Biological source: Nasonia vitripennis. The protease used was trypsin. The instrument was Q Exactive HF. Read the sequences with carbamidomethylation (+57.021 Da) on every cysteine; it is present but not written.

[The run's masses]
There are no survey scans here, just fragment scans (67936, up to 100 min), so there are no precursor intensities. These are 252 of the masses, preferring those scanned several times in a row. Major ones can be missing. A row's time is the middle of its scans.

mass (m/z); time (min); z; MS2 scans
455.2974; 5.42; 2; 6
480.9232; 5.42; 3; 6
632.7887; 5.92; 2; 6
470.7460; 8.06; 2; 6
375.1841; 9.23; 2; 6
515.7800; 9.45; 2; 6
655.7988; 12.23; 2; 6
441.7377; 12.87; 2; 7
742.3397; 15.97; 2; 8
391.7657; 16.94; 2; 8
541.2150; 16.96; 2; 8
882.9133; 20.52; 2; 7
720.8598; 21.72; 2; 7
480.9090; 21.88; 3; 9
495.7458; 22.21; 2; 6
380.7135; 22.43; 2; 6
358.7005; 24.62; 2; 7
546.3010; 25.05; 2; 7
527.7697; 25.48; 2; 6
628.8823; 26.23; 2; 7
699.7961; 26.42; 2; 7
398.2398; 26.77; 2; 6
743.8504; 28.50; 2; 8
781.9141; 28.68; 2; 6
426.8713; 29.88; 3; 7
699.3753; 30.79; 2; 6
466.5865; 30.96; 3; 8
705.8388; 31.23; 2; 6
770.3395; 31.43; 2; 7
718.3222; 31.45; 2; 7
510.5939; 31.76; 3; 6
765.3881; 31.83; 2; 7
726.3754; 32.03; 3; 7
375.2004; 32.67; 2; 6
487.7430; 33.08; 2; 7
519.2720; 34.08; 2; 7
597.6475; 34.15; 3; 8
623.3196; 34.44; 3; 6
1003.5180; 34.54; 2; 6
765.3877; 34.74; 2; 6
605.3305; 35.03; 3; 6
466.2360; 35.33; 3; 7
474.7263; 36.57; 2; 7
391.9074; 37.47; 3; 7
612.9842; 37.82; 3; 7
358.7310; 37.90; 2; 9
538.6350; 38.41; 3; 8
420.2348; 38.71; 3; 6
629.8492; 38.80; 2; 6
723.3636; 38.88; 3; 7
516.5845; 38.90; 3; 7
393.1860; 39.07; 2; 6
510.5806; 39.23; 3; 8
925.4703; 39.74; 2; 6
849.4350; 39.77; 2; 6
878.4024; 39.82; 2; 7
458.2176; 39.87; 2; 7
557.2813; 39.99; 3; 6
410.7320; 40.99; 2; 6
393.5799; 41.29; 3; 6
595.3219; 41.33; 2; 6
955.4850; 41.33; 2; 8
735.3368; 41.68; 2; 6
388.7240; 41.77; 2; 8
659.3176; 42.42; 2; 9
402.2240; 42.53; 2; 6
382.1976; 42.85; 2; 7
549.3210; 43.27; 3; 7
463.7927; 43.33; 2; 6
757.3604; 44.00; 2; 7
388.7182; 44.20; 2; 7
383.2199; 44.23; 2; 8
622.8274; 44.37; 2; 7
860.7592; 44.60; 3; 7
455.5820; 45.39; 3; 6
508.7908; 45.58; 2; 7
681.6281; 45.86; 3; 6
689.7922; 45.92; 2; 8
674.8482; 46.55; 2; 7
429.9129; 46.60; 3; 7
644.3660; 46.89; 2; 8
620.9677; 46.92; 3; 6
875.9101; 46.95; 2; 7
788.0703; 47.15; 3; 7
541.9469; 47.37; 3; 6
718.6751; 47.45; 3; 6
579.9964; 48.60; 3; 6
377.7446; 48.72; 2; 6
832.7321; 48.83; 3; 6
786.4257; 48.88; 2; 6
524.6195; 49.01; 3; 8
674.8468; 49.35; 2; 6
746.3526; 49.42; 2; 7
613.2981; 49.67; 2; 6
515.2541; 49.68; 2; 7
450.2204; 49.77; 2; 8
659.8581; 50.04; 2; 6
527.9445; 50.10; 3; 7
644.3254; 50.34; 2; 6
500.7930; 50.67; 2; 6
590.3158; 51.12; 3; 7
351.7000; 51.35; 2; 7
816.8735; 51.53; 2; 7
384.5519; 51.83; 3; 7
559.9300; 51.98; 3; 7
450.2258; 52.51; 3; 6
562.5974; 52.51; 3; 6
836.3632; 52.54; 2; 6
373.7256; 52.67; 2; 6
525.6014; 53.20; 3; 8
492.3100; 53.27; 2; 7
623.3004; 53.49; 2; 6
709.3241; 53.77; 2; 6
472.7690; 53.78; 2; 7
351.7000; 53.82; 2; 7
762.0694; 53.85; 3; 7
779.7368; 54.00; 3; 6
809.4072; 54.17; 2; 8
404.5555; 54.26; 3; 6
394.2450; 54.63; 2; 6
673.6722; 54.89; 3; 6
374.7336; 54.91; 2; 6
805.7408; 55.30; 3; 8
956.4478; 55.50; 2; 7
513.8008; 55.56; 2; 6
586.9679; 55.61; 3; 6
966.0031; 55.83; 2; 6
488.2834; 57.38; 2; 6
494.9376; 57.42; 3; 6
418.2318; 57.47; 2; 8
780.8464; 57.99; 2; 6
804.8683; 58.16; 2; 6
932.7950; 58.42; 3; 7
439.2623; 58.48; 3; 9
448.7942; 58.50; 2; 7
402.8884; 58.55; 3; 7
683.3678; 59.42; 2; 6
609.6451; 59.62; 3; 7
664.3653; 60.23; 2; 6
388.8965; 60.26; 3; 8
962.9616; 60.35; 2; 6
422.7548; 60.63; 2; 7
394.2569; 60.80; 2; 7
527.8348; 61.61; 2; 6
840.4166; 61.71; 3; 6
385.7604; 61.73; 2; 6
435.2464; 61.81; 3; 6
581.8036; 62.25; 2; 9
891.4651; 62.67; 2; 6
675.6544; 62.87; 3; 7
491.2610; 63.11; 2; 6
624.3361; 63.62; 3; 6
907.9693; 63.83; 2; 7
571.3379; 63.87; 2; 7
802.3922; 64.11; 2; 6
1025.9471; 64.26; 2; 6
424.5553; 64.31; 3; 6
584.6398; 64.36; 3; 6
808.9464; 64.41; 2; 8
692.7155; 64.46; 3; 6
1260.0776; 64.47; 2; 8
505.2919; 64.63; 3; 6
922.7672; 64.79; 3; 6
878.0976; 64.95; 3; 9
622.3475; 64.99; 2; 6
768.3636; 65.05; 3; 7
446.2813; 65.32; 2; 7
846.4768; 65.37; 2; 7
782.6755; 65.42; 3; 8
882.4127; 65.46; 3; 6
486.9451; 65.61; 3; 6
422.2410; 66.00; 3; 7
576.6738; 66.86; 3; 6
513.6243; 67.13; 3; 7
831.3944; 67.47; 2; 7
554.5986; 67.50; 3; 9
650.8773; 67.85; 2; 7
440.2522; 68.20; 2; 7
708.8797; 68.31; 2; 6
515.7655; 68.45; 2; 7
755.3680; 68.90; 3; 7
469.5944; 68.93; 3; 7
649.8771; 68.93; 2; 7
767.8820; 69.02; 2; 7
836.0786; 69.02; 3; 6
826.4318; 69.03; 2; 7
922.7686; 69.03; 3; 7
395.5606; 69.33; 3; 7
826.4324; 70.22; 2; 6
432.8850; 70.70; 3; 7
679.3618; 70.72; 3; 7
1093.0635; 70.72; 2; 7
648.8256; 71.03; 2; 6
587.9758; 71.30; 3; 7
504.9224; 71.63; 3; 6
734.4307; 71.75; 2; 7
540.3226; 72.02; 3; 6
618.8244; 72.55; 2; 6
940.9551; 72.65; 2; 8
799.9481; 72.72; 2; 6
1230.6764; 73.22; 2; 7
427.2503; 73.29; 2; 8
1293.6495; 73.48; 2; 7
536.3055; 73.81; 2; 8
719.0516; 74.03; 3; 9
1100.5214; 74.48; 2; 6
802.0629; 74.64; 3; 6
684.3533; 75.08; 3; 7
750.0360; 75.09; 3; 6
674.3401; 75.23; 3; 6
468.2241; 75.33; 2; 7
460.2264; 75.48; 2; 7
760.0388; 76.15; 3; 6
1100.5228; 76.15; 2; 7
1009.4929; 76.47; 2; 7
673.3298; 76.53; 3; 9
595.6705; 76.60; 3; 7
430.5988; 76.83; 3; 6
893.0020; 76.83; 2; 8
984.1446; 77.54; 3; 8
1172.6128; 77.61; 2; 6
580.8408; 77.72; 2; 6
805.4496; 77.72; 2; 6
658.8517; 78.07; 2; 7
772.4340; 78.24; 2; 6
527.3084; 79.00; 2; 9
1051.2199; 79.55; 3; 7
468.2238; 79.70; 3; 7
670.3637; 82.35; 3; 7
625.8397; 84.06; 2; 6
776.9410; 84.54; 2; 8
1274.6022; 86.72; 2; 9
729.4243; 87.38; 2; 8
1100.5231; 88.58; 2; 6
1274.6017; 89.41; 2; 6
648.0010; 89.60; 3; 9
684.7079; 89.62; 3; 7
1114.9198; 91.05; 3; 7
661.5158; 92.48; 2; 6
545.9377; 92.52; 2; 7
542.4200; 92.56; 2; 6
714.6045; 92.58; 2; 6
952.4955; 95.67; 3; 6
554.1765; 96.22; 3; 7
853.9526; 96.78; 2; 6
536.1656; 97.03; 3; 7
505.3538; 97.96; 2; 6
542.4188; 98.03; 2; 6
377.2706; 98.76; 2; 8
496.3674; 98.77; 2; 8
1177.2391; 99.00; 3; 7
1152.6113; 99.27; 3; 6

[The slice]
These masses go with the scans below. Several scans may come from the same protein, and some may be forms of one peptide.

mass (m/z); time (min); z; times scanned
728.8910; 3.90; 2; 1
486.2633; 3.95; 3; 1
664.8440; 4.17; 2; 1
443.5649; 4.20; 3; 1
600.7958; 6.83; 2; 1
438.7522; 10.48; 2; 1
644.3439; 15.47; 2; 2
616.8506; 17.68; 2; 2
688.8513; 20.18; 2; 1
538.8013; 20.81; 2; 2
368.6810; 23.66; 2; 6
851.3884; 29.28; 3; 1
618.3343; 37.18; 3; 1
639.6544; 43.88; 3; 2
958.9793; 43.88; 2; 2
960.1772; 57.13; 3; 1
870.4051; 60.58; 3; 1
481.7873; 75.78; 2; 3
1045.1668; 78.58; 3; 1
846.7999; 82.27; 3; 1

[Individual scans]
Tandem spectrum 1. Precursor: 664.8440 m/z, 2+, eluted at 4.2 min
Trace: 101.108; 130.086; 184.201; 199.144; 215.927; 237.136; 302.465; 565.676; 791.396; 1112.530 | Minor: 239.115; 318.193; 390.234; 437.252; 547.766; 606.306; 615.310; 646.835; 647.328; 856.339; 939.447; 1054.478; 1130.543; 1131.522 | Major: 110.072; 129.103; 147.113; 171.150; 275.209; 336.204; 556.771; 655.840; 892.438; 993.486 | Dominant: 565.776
Putative peptide: VVHTTNATDDKK
Assignment confidence: very strong, 99%
Peaks accounted for:
y1 147.113
y2 275.209
y3 390.234
y5 606.306
y7 791.396
y8 892.438
y9 993.486
y10 1130.543
y10++ 565.776
y11++ 615.310
b2 199.144
b3 336.204
b4 437.252
b9 939.447
b10 1054.478
y1-H2O 129.103
y1-NH3 130.086
y10-H2O 1112.530
y10-H2O++ 556.771
b3-H2O 318.193
a2 171.150
p-H2O++ 655.840
int(VH) 237.136
int(HT) 239.115
imm K 101.108
imm H 110.072

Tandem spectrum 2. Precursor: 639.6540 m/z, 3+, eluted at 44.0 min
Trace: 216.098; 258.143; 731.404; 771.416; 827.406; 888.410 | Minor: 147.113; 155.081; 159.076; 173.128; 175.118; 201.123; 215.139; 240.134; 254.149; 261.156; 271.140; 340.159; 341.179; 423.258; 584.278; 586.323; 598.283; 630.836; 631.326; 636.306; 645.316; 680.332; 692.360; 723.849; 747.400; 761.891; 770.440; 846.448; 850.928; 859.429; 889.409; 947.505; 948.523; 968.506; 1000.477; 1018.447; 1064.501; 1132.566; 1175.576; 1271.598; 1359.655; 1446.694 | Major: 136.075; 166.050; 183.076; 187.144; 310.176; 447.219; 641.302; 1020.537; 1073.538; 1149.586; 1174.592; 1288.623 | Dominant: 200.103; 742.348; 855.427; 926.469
Putative peptide: AQASLSANTFAITGHGENK
Assignment confidence: very strong, 99%
Peaks accounted for:
y1 147.113
y2 261.156
y4 447.219
y5 584.278
y6 641.302
y7 742.348
y8 855.427
y9 926.469
y10 1073.538
y11 1174.592
y12 1288.623
y13 1359.655
y13++ 680.332
y14 1446.694
y14++ 723.849
y17++ 859.429
b2 200.103
b3 271.140
y12-NH3 1271.598
y12-NH3++ 636.306
b2-NH3 183.076
b4-H2O 340.159
int(AS) 159.076
int(SL-CO) 173.128
int(IT-CO) 187.144
int(SL) 201.123
int(IT) 215.139
int(NT) 216.098
Apparently also in the isolation window: KESYAIYIYK (2+), giving b2 258.143, y2 310.176, y3 423.258, y4 586.323, b6 692.360, y6 770.440, b8 968.506, y8 1020.537, y9 1149.586

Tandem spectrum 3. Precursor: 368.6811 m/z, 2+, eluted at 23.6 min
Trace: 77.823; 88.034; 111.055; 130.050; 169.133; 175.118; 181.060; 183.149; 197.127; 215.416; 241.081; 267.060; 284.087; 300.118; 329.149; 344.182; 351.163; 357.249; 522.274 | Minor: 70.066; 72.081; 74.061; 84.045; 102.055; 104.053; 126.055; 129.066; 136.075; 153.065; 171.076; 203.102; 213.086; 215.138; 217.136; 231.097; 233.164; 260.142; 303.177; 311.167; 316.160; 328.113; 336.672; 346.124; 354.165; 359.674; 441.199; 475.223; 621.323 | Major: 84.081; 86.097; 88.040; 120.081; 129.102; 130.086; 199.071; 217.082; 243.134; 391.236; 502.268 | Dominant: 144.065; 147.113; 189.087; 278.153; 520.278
Putative peptide: none found

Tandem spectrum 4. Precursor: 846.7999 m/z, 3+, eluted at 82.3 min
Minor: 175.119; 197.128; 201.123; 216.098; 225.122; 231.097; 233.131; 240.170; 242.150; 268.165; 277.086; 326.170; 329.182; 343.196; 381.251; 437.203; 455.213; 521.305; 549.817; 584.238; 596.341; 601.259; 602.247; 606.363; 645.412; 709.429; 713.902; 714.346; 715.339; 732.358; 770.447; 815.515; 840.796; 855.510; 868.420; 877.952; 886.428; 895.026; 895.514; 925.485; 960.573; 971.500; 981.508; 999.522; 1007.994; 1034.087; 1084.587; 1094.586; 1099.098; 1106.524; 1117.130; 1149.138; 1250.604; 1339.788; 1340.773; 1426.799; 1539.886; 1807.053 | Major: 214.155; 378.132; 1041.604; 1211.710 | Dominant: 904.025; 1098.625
Putative peptide: QITEM(ox)LPGILSQLGPEGLTQLKR
Assignment confidence: very strong, 99%
Peaks accounted for:
y1 175.119
y5 645.412
y7 815.515
y9 1041.604
y9++ 521.305
y10 1098.625
y10++ 549.817
y11 1211.710
y11++ 606.363
y12 1339.788
y13 1426.799
y13++ 713.902
y14 1539.886
y14++ 770.447
y16++ 855.510
y17 1807.053
y17++ 904.025
y18++ 960.573
y19++ 1034.087
y21++ 1149.138
b2 242.150
b3 343.196
b6 732.358
b8 886.428
b9 999.522
y17-H2O++ 895.026
y17-NH3++ 895.514
y21-CH4SO++ 1117.130
b2-NH3 225.122
b3-NH3 326.170
b4-NH3 455.213
b5-H2O 601.259
b5-NH3 602.247
b6-H2O 714.346
b6-NH3 715.339
b8-H2O 868.420
b9-H2O 981.508
b10-H2O 1094.586
a2 214.155
p-H2O+++ 840.796
int(LS) 201.123
int(SQ) 216.098
int(TE) 231.097
int(LPG) 268.165
int(EM(ox)) 277.086
int(LSQ) 329.182
int(TEM(ox)) 378.132
int(LPGI) 381.251
int(PGILSQ) 596.341

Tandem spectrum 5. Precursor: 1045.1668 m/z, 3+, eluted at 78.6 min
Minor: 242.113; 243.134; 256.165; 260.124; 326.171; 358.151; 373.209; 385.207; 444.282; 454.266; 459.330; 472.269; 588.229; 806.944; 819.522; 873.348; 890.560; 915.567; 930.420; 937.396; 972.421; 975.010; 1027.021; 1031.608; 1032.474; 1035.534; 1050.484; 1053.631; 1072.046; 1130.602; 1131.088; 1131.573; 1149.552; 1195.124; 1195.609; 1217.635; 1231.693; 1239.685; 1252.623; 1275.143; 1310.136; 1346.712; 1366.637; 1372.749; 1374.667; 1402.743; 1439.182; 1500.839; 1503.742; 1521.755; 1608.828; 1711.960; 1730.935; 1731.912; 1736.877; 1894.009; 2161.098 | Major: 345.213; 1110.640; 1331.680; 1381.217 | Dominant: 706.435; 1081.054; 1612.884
Putative peptide: AALEEDDEVPDLVENFDEASKEEVALKK isolated at M+1
Assignment confidence: strong, 90%
Peaks accounted for:
y4 459.330
y9 1031.608
y11 1231.693
y12 1346.712
y15 1736.877
y17++ 975.010
y19 2161.098
y19++ 1081.054
y20++ 1130.602
y21++ 1195.124
y22++ 1252.623
y23++ 1310.136
y24++ 1374.667
y25++ 1439.182
b3 256.165
b4 385.207
b8 873.348
b9 972.421
y19-H2O++ 1072.046
int(EVP) 326.171

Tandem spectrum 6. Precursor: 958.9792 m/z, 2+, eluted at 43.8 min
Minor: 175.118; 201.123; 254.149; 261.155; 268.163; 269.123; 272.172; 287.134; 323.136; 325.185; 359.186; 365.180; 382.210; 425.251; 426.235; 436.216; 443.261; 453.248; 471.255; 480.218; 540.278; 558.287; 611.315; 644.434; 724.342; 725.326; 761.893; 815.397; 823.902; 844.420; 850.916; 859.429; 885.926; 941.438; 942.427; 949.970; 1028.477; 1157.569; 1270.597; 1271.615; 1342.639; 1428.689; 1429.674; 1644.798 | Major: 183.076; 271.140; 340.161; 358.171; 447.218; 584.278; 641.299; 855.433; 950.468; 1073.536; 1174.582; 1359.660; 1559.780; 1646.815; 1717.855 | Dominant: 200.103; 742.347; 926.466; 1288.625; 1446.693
The same neutral mass as scan 2, at another charge and at about the same time. Recurring here: scan 2's y8, y9, y10, y11, y12, y13, y14 and y17++.
Putative peptide: AQASLSANTFAITGHGENK
Assignment confidence: very strong, 99%
Peaks accounted for:
y2 261.155
y4 447.218
y5 584.278
y6 641.299
y7 742.347
y8 855.433
y9 926.466
y10 1073.536
y11 1174.582
y12 1288.625
y13 1359.660
y14 1446.693
y15 1559.780
y16 1646.815
y16++ 823.902
y17 1717.855
y17++ 859.429
b2 200.103
b3 271.140
b4 358.171
b5 471.255
b6 558.287
b9 844.420
b18++ 885.926
y7-H2O 724.342
y7-NH3 725.326
y13-NH3 1342.639
y14-H2O 1428.689
y14-NH3 1429.674
y16-NH3++ 815.397
y17-NH3++ 850.916
b2-NH3 183.076
b4-H2O 340.161
b5-H2O 453.248
b6-H2O 540.278
b7-H2O 611.315
a5 443.261
p-H2O++ 949.970
p-NH3++ 950.468
int(SL) 201.123
int(QAS-H2O) 269.123
int(QAS) 287.134

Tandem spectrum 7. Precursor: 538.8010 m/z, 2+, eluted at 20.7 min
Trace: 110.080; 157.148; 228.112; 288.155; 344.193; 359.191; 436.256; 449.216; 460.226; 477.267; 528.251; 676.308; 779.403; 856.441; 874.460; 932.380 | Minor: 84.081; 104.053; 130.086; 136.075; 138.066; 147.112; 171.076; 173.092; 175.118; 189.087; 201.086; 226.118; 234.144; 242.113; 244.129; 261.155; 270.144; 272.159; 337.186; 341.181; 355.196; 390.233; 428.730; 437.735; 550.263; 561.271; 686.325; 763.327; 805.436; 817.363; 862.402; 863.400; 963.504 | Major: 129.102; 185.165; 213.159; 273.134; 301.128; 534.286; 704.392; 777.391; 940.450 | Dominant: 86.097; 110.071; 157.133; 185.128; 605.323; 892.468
Putative peptide: LASTVAGSGVSK
Assignment confidence: very strong, 99%
Peaks accounted for:
y1 147.112
y2 234.144
y4 390.233
y5 477.267
y6 534.286
y7 605.323
y8 704.392
y9 805.436
y10 892.468
y11 963.504
b2 185.128
b3 272.159
y1-H2O 129.102
y1-NH3 130.086
y10-H2O 874.460
y10-H2O++ 437.735
b4-H2O 355.196
a2 157.133
int(ST-H2O) 171.076
int(ST) 189.087
int(SGV-H2O) 226.118
int(SGV) 244.129
int(STV-H2O) 270.144
int(STV) 288.155
int(ASTV) 359.191
imm K-NH3 84.081
imm L/I 86.097
Apparently also in the isolation window: HYGGLTGMNK (2+), giving y2 261.155, b2 301.128, y4 449.216, b5 528.251, y5 550.263, b7 686.325, y8 777.391, b8 817.363, y9 940.450

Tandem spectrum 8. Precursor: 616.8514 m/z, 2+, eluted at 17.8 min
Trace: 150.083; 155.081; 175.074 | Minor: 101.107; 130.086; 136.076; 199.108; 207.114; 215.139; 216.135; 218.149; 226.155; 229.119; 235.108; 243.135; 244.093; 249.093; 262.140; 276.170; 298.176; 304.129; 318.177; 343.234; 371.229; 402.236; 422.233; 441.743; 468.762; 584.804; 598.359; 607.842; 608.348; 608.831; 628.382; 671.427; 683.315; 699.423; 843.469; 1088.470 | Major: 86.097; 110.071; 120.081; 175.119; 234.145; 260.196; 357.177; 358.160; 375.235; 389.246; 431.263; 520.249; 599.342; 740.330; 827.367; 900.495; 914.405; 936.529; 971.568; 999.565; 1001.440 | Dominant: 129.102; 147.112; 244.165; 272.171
Putative peptide: RLASTVAGSGVSK
Assignment confidence: very strong, 99%
Peaks accounted for:
y1 147.112
y2 234.145
b6 628.382
b7 699.423
b9 843.469
b9++ 422.233
b10 900.495
b11 999.565
y1-H2O 129.102
y1-NH3 130.086
y2-H2O 216.135
b10-H2O++ 441.743
a7 671.427
a11 971.568
p-H2O++ 607.842
p-NH3++ 608.348
imm L/I 86.097
imm K 101.107

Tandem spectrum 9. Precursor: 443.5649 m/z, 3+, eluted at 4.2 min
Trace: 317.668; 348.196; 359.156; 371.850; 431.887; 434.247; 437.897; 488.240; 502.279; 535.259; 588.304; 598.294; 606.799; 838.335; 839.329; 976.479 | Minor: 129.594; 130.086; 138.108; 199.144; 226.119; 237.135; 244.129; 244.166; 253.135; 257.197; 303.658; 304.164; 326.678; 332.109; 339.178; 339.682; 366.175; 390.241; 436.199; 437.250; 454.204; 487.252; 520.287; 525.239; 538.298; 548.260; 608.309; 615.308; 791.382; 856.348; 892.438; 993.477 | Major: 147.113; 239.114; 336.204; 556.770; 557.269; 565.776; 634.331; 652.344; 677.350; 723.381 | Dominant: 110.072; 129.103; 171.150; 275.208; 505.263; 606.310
The same neutral mass as scan 1, in a different charge state and at about the same time. The peaks in common include that scan's y2, y3, y5, y7, y8, y9, y10++ and y11++.
Putative peptide: VVHTTNATDDKK
Assignment confidence: very strong, 99%
Peaks accounted for:
y1 147.113
y2 275.208
y2++ 138.108
y3 390.241
y4 505.263
y4++ 253.135
y5 606.310
y5++ 303.658
y6 677.350
y6++ 339.178
y7 791.382
y8 892.438
y9 993.477
y10++ 565.776
y11++ 615.308
b2 199.144
b3 336.204
b4 437.250
b5 538.298
b6 652.344
b6++ 326.678
b7 723.381
y1-H2O 129.103
y1-NH3 130.086
y2-H2O 257.197
y2-NH3++ 129.594
y4-H2O 487.252
y4-NH3 488.240
y4-H2O++ 244.129
y5-H2O 588.304
y10-H2O++ 556.770
y10-NH3++ 557.269
y11-NH3++ 606.799
b5-H2O 520.287
b6-H2O 634.331
b6-H2O++ 317.668
a2 171.150
p-NH3+++ 437.897
int(VH) 237.135
int(HT) 239.114
int(TDD) 332.109
int(DDK) 359.156
int(HTTN) 454.204
imm H 110.072

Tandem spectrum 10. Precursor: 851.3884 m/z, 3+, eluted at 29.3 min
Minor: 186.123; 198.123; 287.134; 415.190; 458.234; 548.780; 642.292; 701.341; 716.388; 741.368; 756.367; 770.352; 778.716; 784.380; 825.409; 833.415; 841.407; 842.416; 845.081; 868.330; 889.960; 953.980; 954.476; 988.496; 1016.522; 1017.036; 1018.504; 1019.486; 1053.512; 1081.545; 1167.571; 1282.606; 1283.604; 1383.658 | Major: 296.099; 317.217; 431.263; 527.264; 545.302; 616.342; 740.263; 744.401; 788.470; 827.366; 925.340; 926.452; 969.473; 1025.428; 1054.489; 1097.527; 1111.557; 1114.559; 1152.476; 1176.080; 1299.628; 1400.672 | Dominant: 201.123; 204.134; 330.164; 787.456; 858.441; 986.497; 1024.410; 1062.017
Putative peptide: unassigned

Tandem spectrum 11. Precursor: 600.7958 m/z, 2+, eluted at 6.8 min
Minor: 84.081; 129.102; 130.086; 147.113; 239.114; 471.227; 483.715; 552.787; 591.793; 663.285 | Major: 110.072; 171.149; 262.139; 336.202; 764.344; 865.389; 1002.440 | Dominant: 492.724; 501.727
Against scan 9, this peptide measures about 128.10 Da lighter. Recurring here: that scan's b3 and y1. Moved by the same mass, divided by the ion's charge: that scan's y3 to 262.139 (y2 here), y8 to 764.344 (y7 here), y9 to 865.389 (y8 here), y10++ to 501.727 (y9++ here).
Putative peptide: VVHTTNATDDK
Assignment confidence: very strong, 99%
Peaks accounted for:
y1 147.113
y2 262.139
y7 764.344
y8 865.389
y9 1002.440
y9++ 501.727
b3 336.202
y1-H2O 129.102
y1-NH3 130.086
y9-H2O++ 492.724
a2 171.149
p-H2O++ 591.793
int(HT) 239.114
imm K-NH3 84.081
imm H 110.072

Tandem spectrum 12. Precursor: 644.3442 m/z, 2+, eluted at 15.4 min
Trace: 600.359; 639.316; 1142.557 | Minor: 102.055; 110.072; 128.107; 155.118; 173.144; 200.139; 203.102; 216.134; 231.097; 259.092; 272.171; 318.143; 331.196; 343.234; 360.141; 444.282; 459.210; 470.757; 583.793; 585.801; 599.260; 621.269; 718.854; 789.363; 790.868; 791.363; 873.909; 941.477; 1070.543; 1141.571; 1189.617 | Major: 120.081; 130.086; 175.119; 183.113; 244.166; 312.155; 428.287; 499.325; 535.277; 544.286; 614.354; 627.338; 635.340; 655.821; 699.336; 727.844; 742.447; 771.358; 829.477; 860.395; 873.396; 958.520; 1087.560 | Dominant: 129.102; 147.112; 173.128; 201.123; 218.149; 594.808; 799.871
Putative peptide: VTEESKDAPLAK
Assignment confidence: very strong, 99%
Peaks accounted for:
y1 147.112
y2 218.149
y4 428.287
y5 499.325
y6 614.354
y7 742.447
y8 829.477
y9 958.520
y10 1087.560
y10++ 544.286
y11++ 594.808
b2 201.123
b4 459.210
b7 789.363
b8 860.395
b10 1070.543
b11 1141.571
y1-H2O 129.102
y1-NH3 130.086
y2-H2O 200.139
y9-H2O++ 470.757
y10-H2O++ 535.277
y11-H2O++ 585.801
b2-H2O 183.113
b3-H2O 312.155
b7-H2O 771.358
a2 173.128
p-H2O++ 635.340
int(TE-CO) 203.102
int(SK) 216.134
int(TE) 231.097
int(EE) 259.092
int(TEE) 360.141
imm E 102.055

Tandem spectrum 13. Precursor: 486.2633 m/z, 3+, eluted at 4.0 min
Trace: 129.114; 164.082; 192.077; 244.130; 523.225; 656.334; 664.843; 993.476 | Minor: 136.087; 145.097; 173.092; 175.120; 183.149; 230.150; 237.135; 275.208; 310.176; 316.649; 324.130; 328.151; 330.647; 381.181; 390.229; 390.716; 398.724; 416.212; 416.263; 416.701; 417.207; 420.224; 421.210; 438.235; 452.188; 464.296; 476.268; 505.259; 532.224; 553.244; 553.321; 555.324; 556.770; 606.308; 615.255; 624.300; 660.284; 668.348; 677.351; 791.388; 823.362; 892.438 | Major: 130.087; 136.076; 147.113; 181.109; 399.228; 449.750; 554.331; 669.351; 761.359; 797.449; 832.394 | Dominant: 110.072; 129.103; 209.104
Compared with scan 1, the neutral mass is about 128.09 Da heavier. The peaks in common include scan 1's y1, y2, y3, y5, y7, y8 and y9. Moved by the same mass: that scan's b3 to 464.296 (b4 here).
Putative peptide: KVVHTTNATDDKK
Assignment confidence: very strong, 99%
Peaks accounted for:
y1 147.113
y2 275.208
y3 390.229
y4 505.259
y5 606.308
y6 677.351
y7 791.388
y8 892.438
y9 993.476
y12++ 664.843
b4 464.296
b7++ 390.716
y1-H2O 129.103
y1-NH3 130.087
y4-H2O++ 244.130
y10-H2O++ 556.770
y12-NH3++ 656.334
imm H 110.072
Apparently also in the isolation window: HAHADQYK (2+), giving b2 209.104, y2 310.176, y3 438.235, b5 532.224, y5 624.300, b6 660.284, y6 761.359, y7 832.394

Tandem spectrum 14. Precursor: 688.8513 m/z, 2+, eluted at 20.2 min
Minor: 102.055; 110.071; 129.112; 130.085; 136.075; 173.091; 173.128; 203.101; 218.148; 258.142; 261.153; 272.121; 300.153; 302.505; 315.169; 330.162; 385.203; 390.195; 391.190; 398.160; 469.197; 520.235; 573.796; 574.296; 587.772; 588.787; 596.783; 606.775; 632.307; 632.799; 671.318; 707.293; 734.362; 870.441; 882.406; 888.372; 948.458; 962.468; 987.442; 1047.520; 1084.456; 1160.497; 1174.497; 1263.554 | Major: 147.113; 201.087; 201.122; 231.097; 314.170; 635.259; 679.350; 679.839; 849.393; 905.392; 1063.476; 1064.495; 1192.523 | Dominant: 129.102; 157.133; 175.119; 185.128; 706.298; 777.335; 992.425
Putative peptide: IAETLDEDTKNK
Assignment confidence: very strong, 99%
Peaks accounted for:
y1 147.113
y2 261.153
y6 734.362
y7 849.393
y8 962.468
y10++ 596.783
y11++ 632.307
b2 185.128
b3 314.170
y1-H2O 129.102
y1-NH3 130.085
y10-H2O++ 587.772
a2 157.133
p-H2O++ 679.839
imm E 102.055
Apparently also in the isolation window: LAEASQAADESER (2+), giving y1 175.119, y3 391.190, y4 520.235, y5 635.259, y6 706.298, y7 777.335, y8 905.392, y9 992.425

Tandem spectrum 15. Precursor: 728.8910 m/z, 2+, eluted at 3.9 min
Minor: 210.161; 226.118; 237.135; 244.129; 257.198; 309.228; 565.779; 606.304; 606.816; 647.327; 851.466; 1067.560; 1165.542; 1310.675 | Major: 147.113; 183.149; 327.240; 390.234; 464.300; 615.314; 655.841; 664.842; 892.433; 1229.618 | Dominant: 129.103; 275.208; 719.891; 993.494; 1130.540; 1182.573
The same neutral mass as scan 13, in a different charge state and at about the same time. Recurring here: scan 13's b4, y1, y2, y3, y5, y8, y9 and y12++.
Putative peptide: KVVHTTNATDDKK
Assignment confidence: very strong, 99%
Peaks accounted for:
y1 147.113
y2 275.208
y3 390.234
y5 606.304
y8 892.433
y9 993.494
y10 1130.540
y10++ 565.779
y11 1229.618
y11++ 615.314
y12++ 664.842
b3 327.240
b4 464.300
b8 851.466
b10 1067.560
b11 1182.573
b12 1310.675
b12++ 655.841
y1-H2O 129.103
y2-H2O 257.198
b2-H2O 210.161
b3-H2O 309.228
b11-NH3 1165.542
b12-NH3++ 647.327
p-H2O++ 719.891
int(VH) 237.135
int(DK) 244.129

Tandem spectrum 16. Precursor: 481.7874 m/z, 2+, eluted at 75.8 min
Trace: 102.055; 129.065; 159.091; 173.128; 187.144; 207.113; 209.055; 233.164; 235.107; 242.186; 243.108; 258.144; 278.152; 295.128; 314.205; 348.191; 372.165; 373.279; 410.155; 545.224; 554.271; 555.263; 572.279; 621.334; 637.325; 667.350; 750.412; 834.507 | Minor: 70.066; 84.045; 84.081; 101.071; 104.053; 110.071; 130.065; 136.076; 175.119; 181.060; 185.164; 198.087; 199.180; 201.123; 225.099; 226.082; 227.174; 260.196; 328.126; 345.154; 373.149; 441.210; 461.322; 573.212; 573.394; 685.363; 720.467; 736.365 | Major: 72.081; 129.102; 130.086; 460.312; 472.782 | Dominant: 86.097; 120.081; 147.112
Putative peptide: QNFLSLLK
Assignment confidence: very strong, 99%
Peaks accounted for:
y1 147.112
y2 260.196
y3 373.279
y4 460.312
y5 573.394
y6 720.467
y7 834.507
b2 243.108
y1-H2O 129.102
y1-NH3 130.086
y2-H2O 242.186
b2-H2O 225.099
b2-NH3 226.082
b3-H2O 372.165
b3-NH3 373.149
b5-H2O 572.279
b6-H2O 685.363
a1 101.071
p-H2O++ 472.782
int(LS-CO) 173.128
int(LL-CO) 199.180
int(LS) 201.123
int(LL) 227.174
int(LSL) 314.205
int(FLS) 348.191
imm Q-NH3 84.045
imm K-NH3 84.081
imm L/I 86.097
imm F 120.081

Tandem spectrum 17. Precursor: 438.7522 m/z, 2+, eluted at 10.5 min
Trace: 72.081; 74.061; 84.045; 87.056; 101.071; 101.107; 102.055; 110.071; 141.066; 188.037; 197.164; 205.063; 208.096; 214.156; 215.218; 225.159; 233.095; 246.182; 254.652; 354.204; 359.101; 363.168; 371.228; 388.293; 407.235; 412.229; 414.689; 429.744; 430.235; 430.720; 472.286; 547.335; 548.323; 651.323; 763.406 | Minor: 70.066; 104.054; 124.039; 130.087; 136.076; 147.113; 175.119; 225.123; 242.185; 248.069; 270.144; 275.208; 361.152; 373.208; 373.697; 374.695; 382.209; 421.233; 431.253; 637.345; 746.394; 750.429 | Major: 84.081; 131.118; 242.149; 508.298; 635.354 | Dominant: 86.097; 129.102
Putative peptide: LQSCLKK
Assignment confidence: very strong, 99%
Peaks accounted for:
y1 147.113
y2 275.208
y3 388.293
y4 548.323
y5 635.354
y6 763.406
y6++ 382.209
b2 242.149
y1-H2O 129.102
y1-NH3 130.087
y6-H2O++ 373.208
y6-NH3++ 373.697
b2-NH3 225.123
a2 214.156
p-H2O++ 429.744
p-NH3++ 430.235
int(LK) 242.185
int(SC) 248.069
int(SCL) 361.152
imm Q-NH3 84.045
imm K-NH3 84.081
imm L/I 86.097
imm Q 101.071
imm K 101.107

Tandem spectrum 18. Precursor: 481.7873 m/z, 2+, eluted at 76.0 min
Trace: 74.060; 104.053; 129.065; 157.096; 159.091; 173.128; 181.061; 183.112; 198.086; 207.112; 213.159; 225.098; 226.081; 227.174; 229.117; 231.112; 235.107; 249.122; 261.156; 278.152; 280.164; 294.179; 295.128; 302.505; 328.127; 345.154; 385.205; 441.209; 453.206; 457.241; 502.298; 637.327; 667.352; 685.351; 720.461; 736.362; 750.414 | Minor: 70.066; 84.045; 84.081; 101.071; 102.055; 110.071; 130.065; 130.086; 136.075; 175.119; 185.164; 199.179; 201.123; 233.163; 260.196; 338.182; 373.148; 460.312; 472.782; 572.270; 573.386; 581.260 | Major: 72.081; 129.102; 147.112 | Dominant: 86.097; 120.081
The same precursor as scan 16 and at about the same time. The peaks in common include that scan's y1, y2, y4, y5 and y6.
Putative peptide: QNFLSLLK
Assignment confidence: very strong, 99%
Peaks accounted for:
y1 147.112
y2 260.196
y4 460.312
y5 573.386
y6 720.461
y1-H2O 129.102
y1-NH3 130.086
b2-H2O 225.098
b2-NH3 226.081
b3-NH3 373.148
a1 101.071
p-H2O++ 472.782
int(LS-CO) 173.128
int(LS-H2O) 183.112
int(LL-CO) 199.179
int(LS) 201.123
int(LL) 227.174
int(FL-CO) 233.163
int(FL) 261.156
imm Q-NH3 84.045
imm K-NH3 84.081
imm L/I 86.097
imm F 120.081

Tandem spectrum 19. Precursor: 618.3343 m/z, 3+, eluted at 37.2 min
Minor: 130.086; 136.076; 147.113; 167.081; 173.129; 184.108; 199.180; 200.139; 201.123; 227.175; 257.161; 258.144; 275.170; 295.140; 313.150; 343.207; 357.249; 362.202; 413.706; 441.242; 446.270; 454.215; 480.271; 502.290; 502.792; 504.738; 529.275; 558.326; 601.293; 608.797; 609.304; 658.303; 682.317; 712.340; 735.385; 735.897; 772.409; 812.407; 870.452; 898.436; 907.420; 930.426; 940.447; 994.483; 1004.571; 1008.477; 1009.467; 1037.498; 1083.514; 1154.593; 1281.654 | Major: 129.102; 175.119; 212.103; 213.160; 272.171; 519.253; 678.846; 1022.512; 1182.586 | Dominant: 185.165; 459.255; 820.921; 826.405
Putative peptide: LVGNLGQDRDQVVPSQK
Assignment confidence: very strong, 99%
Peaks accounted for:
y1 147.113
y2 275.170
y3 362.202
y4 459.255
y5 558.326
y12++ 678.846
y13++ 735.385
y15++ 820.921
y16++ 870.452
b2 213.160
y1-H2O 129.102
y1-NH3 130.086
y2-H2O 257.161
y2-NH3 258.144
y4-H2O 441.242
y11-H2O 1281.654
y15-NH3++ 812.407
a2 185.165
int(PSQ-H2O) 295.140
int(PSQ) 313.150

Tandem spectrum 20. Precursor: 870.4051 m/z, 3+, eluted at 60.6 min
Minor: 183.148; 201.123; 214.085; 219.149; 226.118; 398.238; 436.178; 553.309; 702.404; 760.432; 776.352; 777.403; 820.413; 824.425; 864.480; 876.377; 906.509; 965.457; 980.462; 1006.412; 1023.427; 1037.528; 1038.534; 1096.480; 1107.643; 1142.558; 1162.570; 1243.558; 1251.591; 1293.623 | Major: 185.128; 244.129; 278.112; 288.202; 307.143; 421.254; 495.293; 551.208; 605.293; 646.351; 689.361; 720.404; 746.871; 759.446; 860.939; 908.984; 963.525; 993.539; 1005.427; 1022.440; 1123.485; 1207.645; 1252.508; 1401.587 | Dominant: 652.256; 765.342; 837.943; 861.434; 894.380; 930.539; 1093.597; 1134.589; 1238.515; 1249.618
Putative peptide: none found

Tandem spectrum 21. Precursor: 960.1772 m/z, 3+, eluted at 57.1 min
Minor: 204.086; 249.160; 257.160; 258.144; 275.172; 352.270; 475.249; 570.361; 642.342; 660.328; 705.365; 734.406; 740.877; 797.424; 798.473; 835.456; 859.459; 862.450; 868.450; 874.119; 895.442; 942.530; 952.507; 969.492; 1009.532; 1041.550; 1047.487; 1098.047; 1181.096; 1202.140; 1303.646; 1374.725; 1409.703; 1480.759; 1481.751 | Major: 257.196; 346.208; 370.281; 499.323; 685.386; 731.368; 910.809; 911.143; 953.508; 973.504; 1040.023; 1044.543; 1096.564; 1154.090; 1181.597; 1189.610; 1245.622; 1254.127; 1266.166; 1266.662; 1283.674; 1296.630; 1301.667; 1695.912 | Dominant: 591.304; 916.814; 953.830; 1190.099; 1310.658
Putative peptide: NDVVFVVGNLPELGAWNHNQAIQLTK isolated at M+2
Assignment confidence: very weak, 20%
Alternative assignments: PADPDGTPKVELLFIGGSIISNPHFQK isolated at M+1 (very weak, 10%)
Another sequence also explains some of the peaks.
Fragments explained for the first candidate:
y13 1480.759
y13++ 740.877
y14++ 797.424
b12 1283.674
y23-NH3++ 1266.166
b12-NH3 1266.662
p-H2O+++ 953.508
p-NH3+++ 953.830
y13 isotope 1481.751

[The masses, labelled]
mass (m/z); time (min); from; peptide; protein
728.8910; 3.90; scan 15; KVVHTTNATDDKK; Transcription factor BTF3 (A0A7M7GC88)
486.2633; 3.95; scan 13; KVVHTTNATDDKK; Transcription factor BTF3 (A0A7M7GC88)
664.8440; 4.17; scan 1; VVHTTNATDDKK; Transcription factor BTF3 (A0A7M7GC88)
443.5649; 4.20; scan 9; VVHTTNATDDKK; Transcription factor BTF3 (A0A7M7GC88)
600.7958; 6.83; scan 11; VVHTTNATDDK; Transcription factor BTF3 (A0A7M7GC88)
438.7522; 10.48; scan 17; LQSCLKK; Transcription factor BTF3 (A0A7M7GC88)
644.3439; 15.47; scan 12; VTEESKDAPLAK; Transcription factor BTF3 (A0A7M7GC88)
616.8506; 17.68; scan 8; RLASTVAGSGVSK; Transcription factor BTF3 (A0A7M7GC88)
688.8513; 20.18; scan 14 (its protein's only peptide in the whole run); IAETLDEDTKNK; Heme oxygenase (A0A7M6UCI1) (rests on one peptide)
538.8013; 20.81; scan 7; LASTVAGSGVSK; Transcription factor BTF3 (A0A7M7GC88)
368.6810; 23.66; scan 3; unknown; -
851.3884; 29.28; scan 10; unknown; -
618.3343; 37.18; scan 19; LVGNLGQDRDQVVPSQK; Nuclear pore complex protein Nup205 (A0A7M7QJD6)
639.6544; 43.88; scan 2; AQASLSANTFAITGHGENK; Transcription factor BTF3 (A0A7M7GC88)
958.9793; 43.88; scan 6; AQASLSANTFAITGHGENK; Transcription factor BTF3 (A0A7M7GC88)
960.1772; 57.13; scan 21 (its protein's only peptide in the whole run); NDVVFVVGNLPELGAWNHNQAIQLTK isolated at M+2 (only a guess); GP-PDE domain-containing protein (A0A7M7Q1E5), if the peptide is right (rests on one peptide)
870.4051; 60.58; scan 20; unknown; -
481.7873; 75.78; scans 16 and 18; QNFLSLLK; Nuclear pore complex protein Nup205 (A0A7M7QJD6)
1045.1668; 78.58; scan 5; AALEEDDEVPDLVENFDEASKEEVALKK isolated at M+1; Transcription factor BTF3 (A0A7M7GC88)
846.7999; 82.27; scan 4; QITEM(ox)LPGILSQLGPEGLTQLKR; Transcription factor BTF3 (A0A7M7GC88)

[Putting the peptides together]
- Scans 1, 2, 4, 5, 6, 7, 8, 9, 11, 12, 13, 15 and 17: 10 peptides of Transcription factor BTF3 (100114193, A0A7M7GC88). These scans cover residues 26-45, 74-155 and 172-183 of its 186 residues.
- Scans 16, 18 and 19: 2 peptides of Nuclear pore complex protein Nup205 (A0A7M7QJD6). These scans cover residues 49-56 and 1120-1136 of its 1908 residues.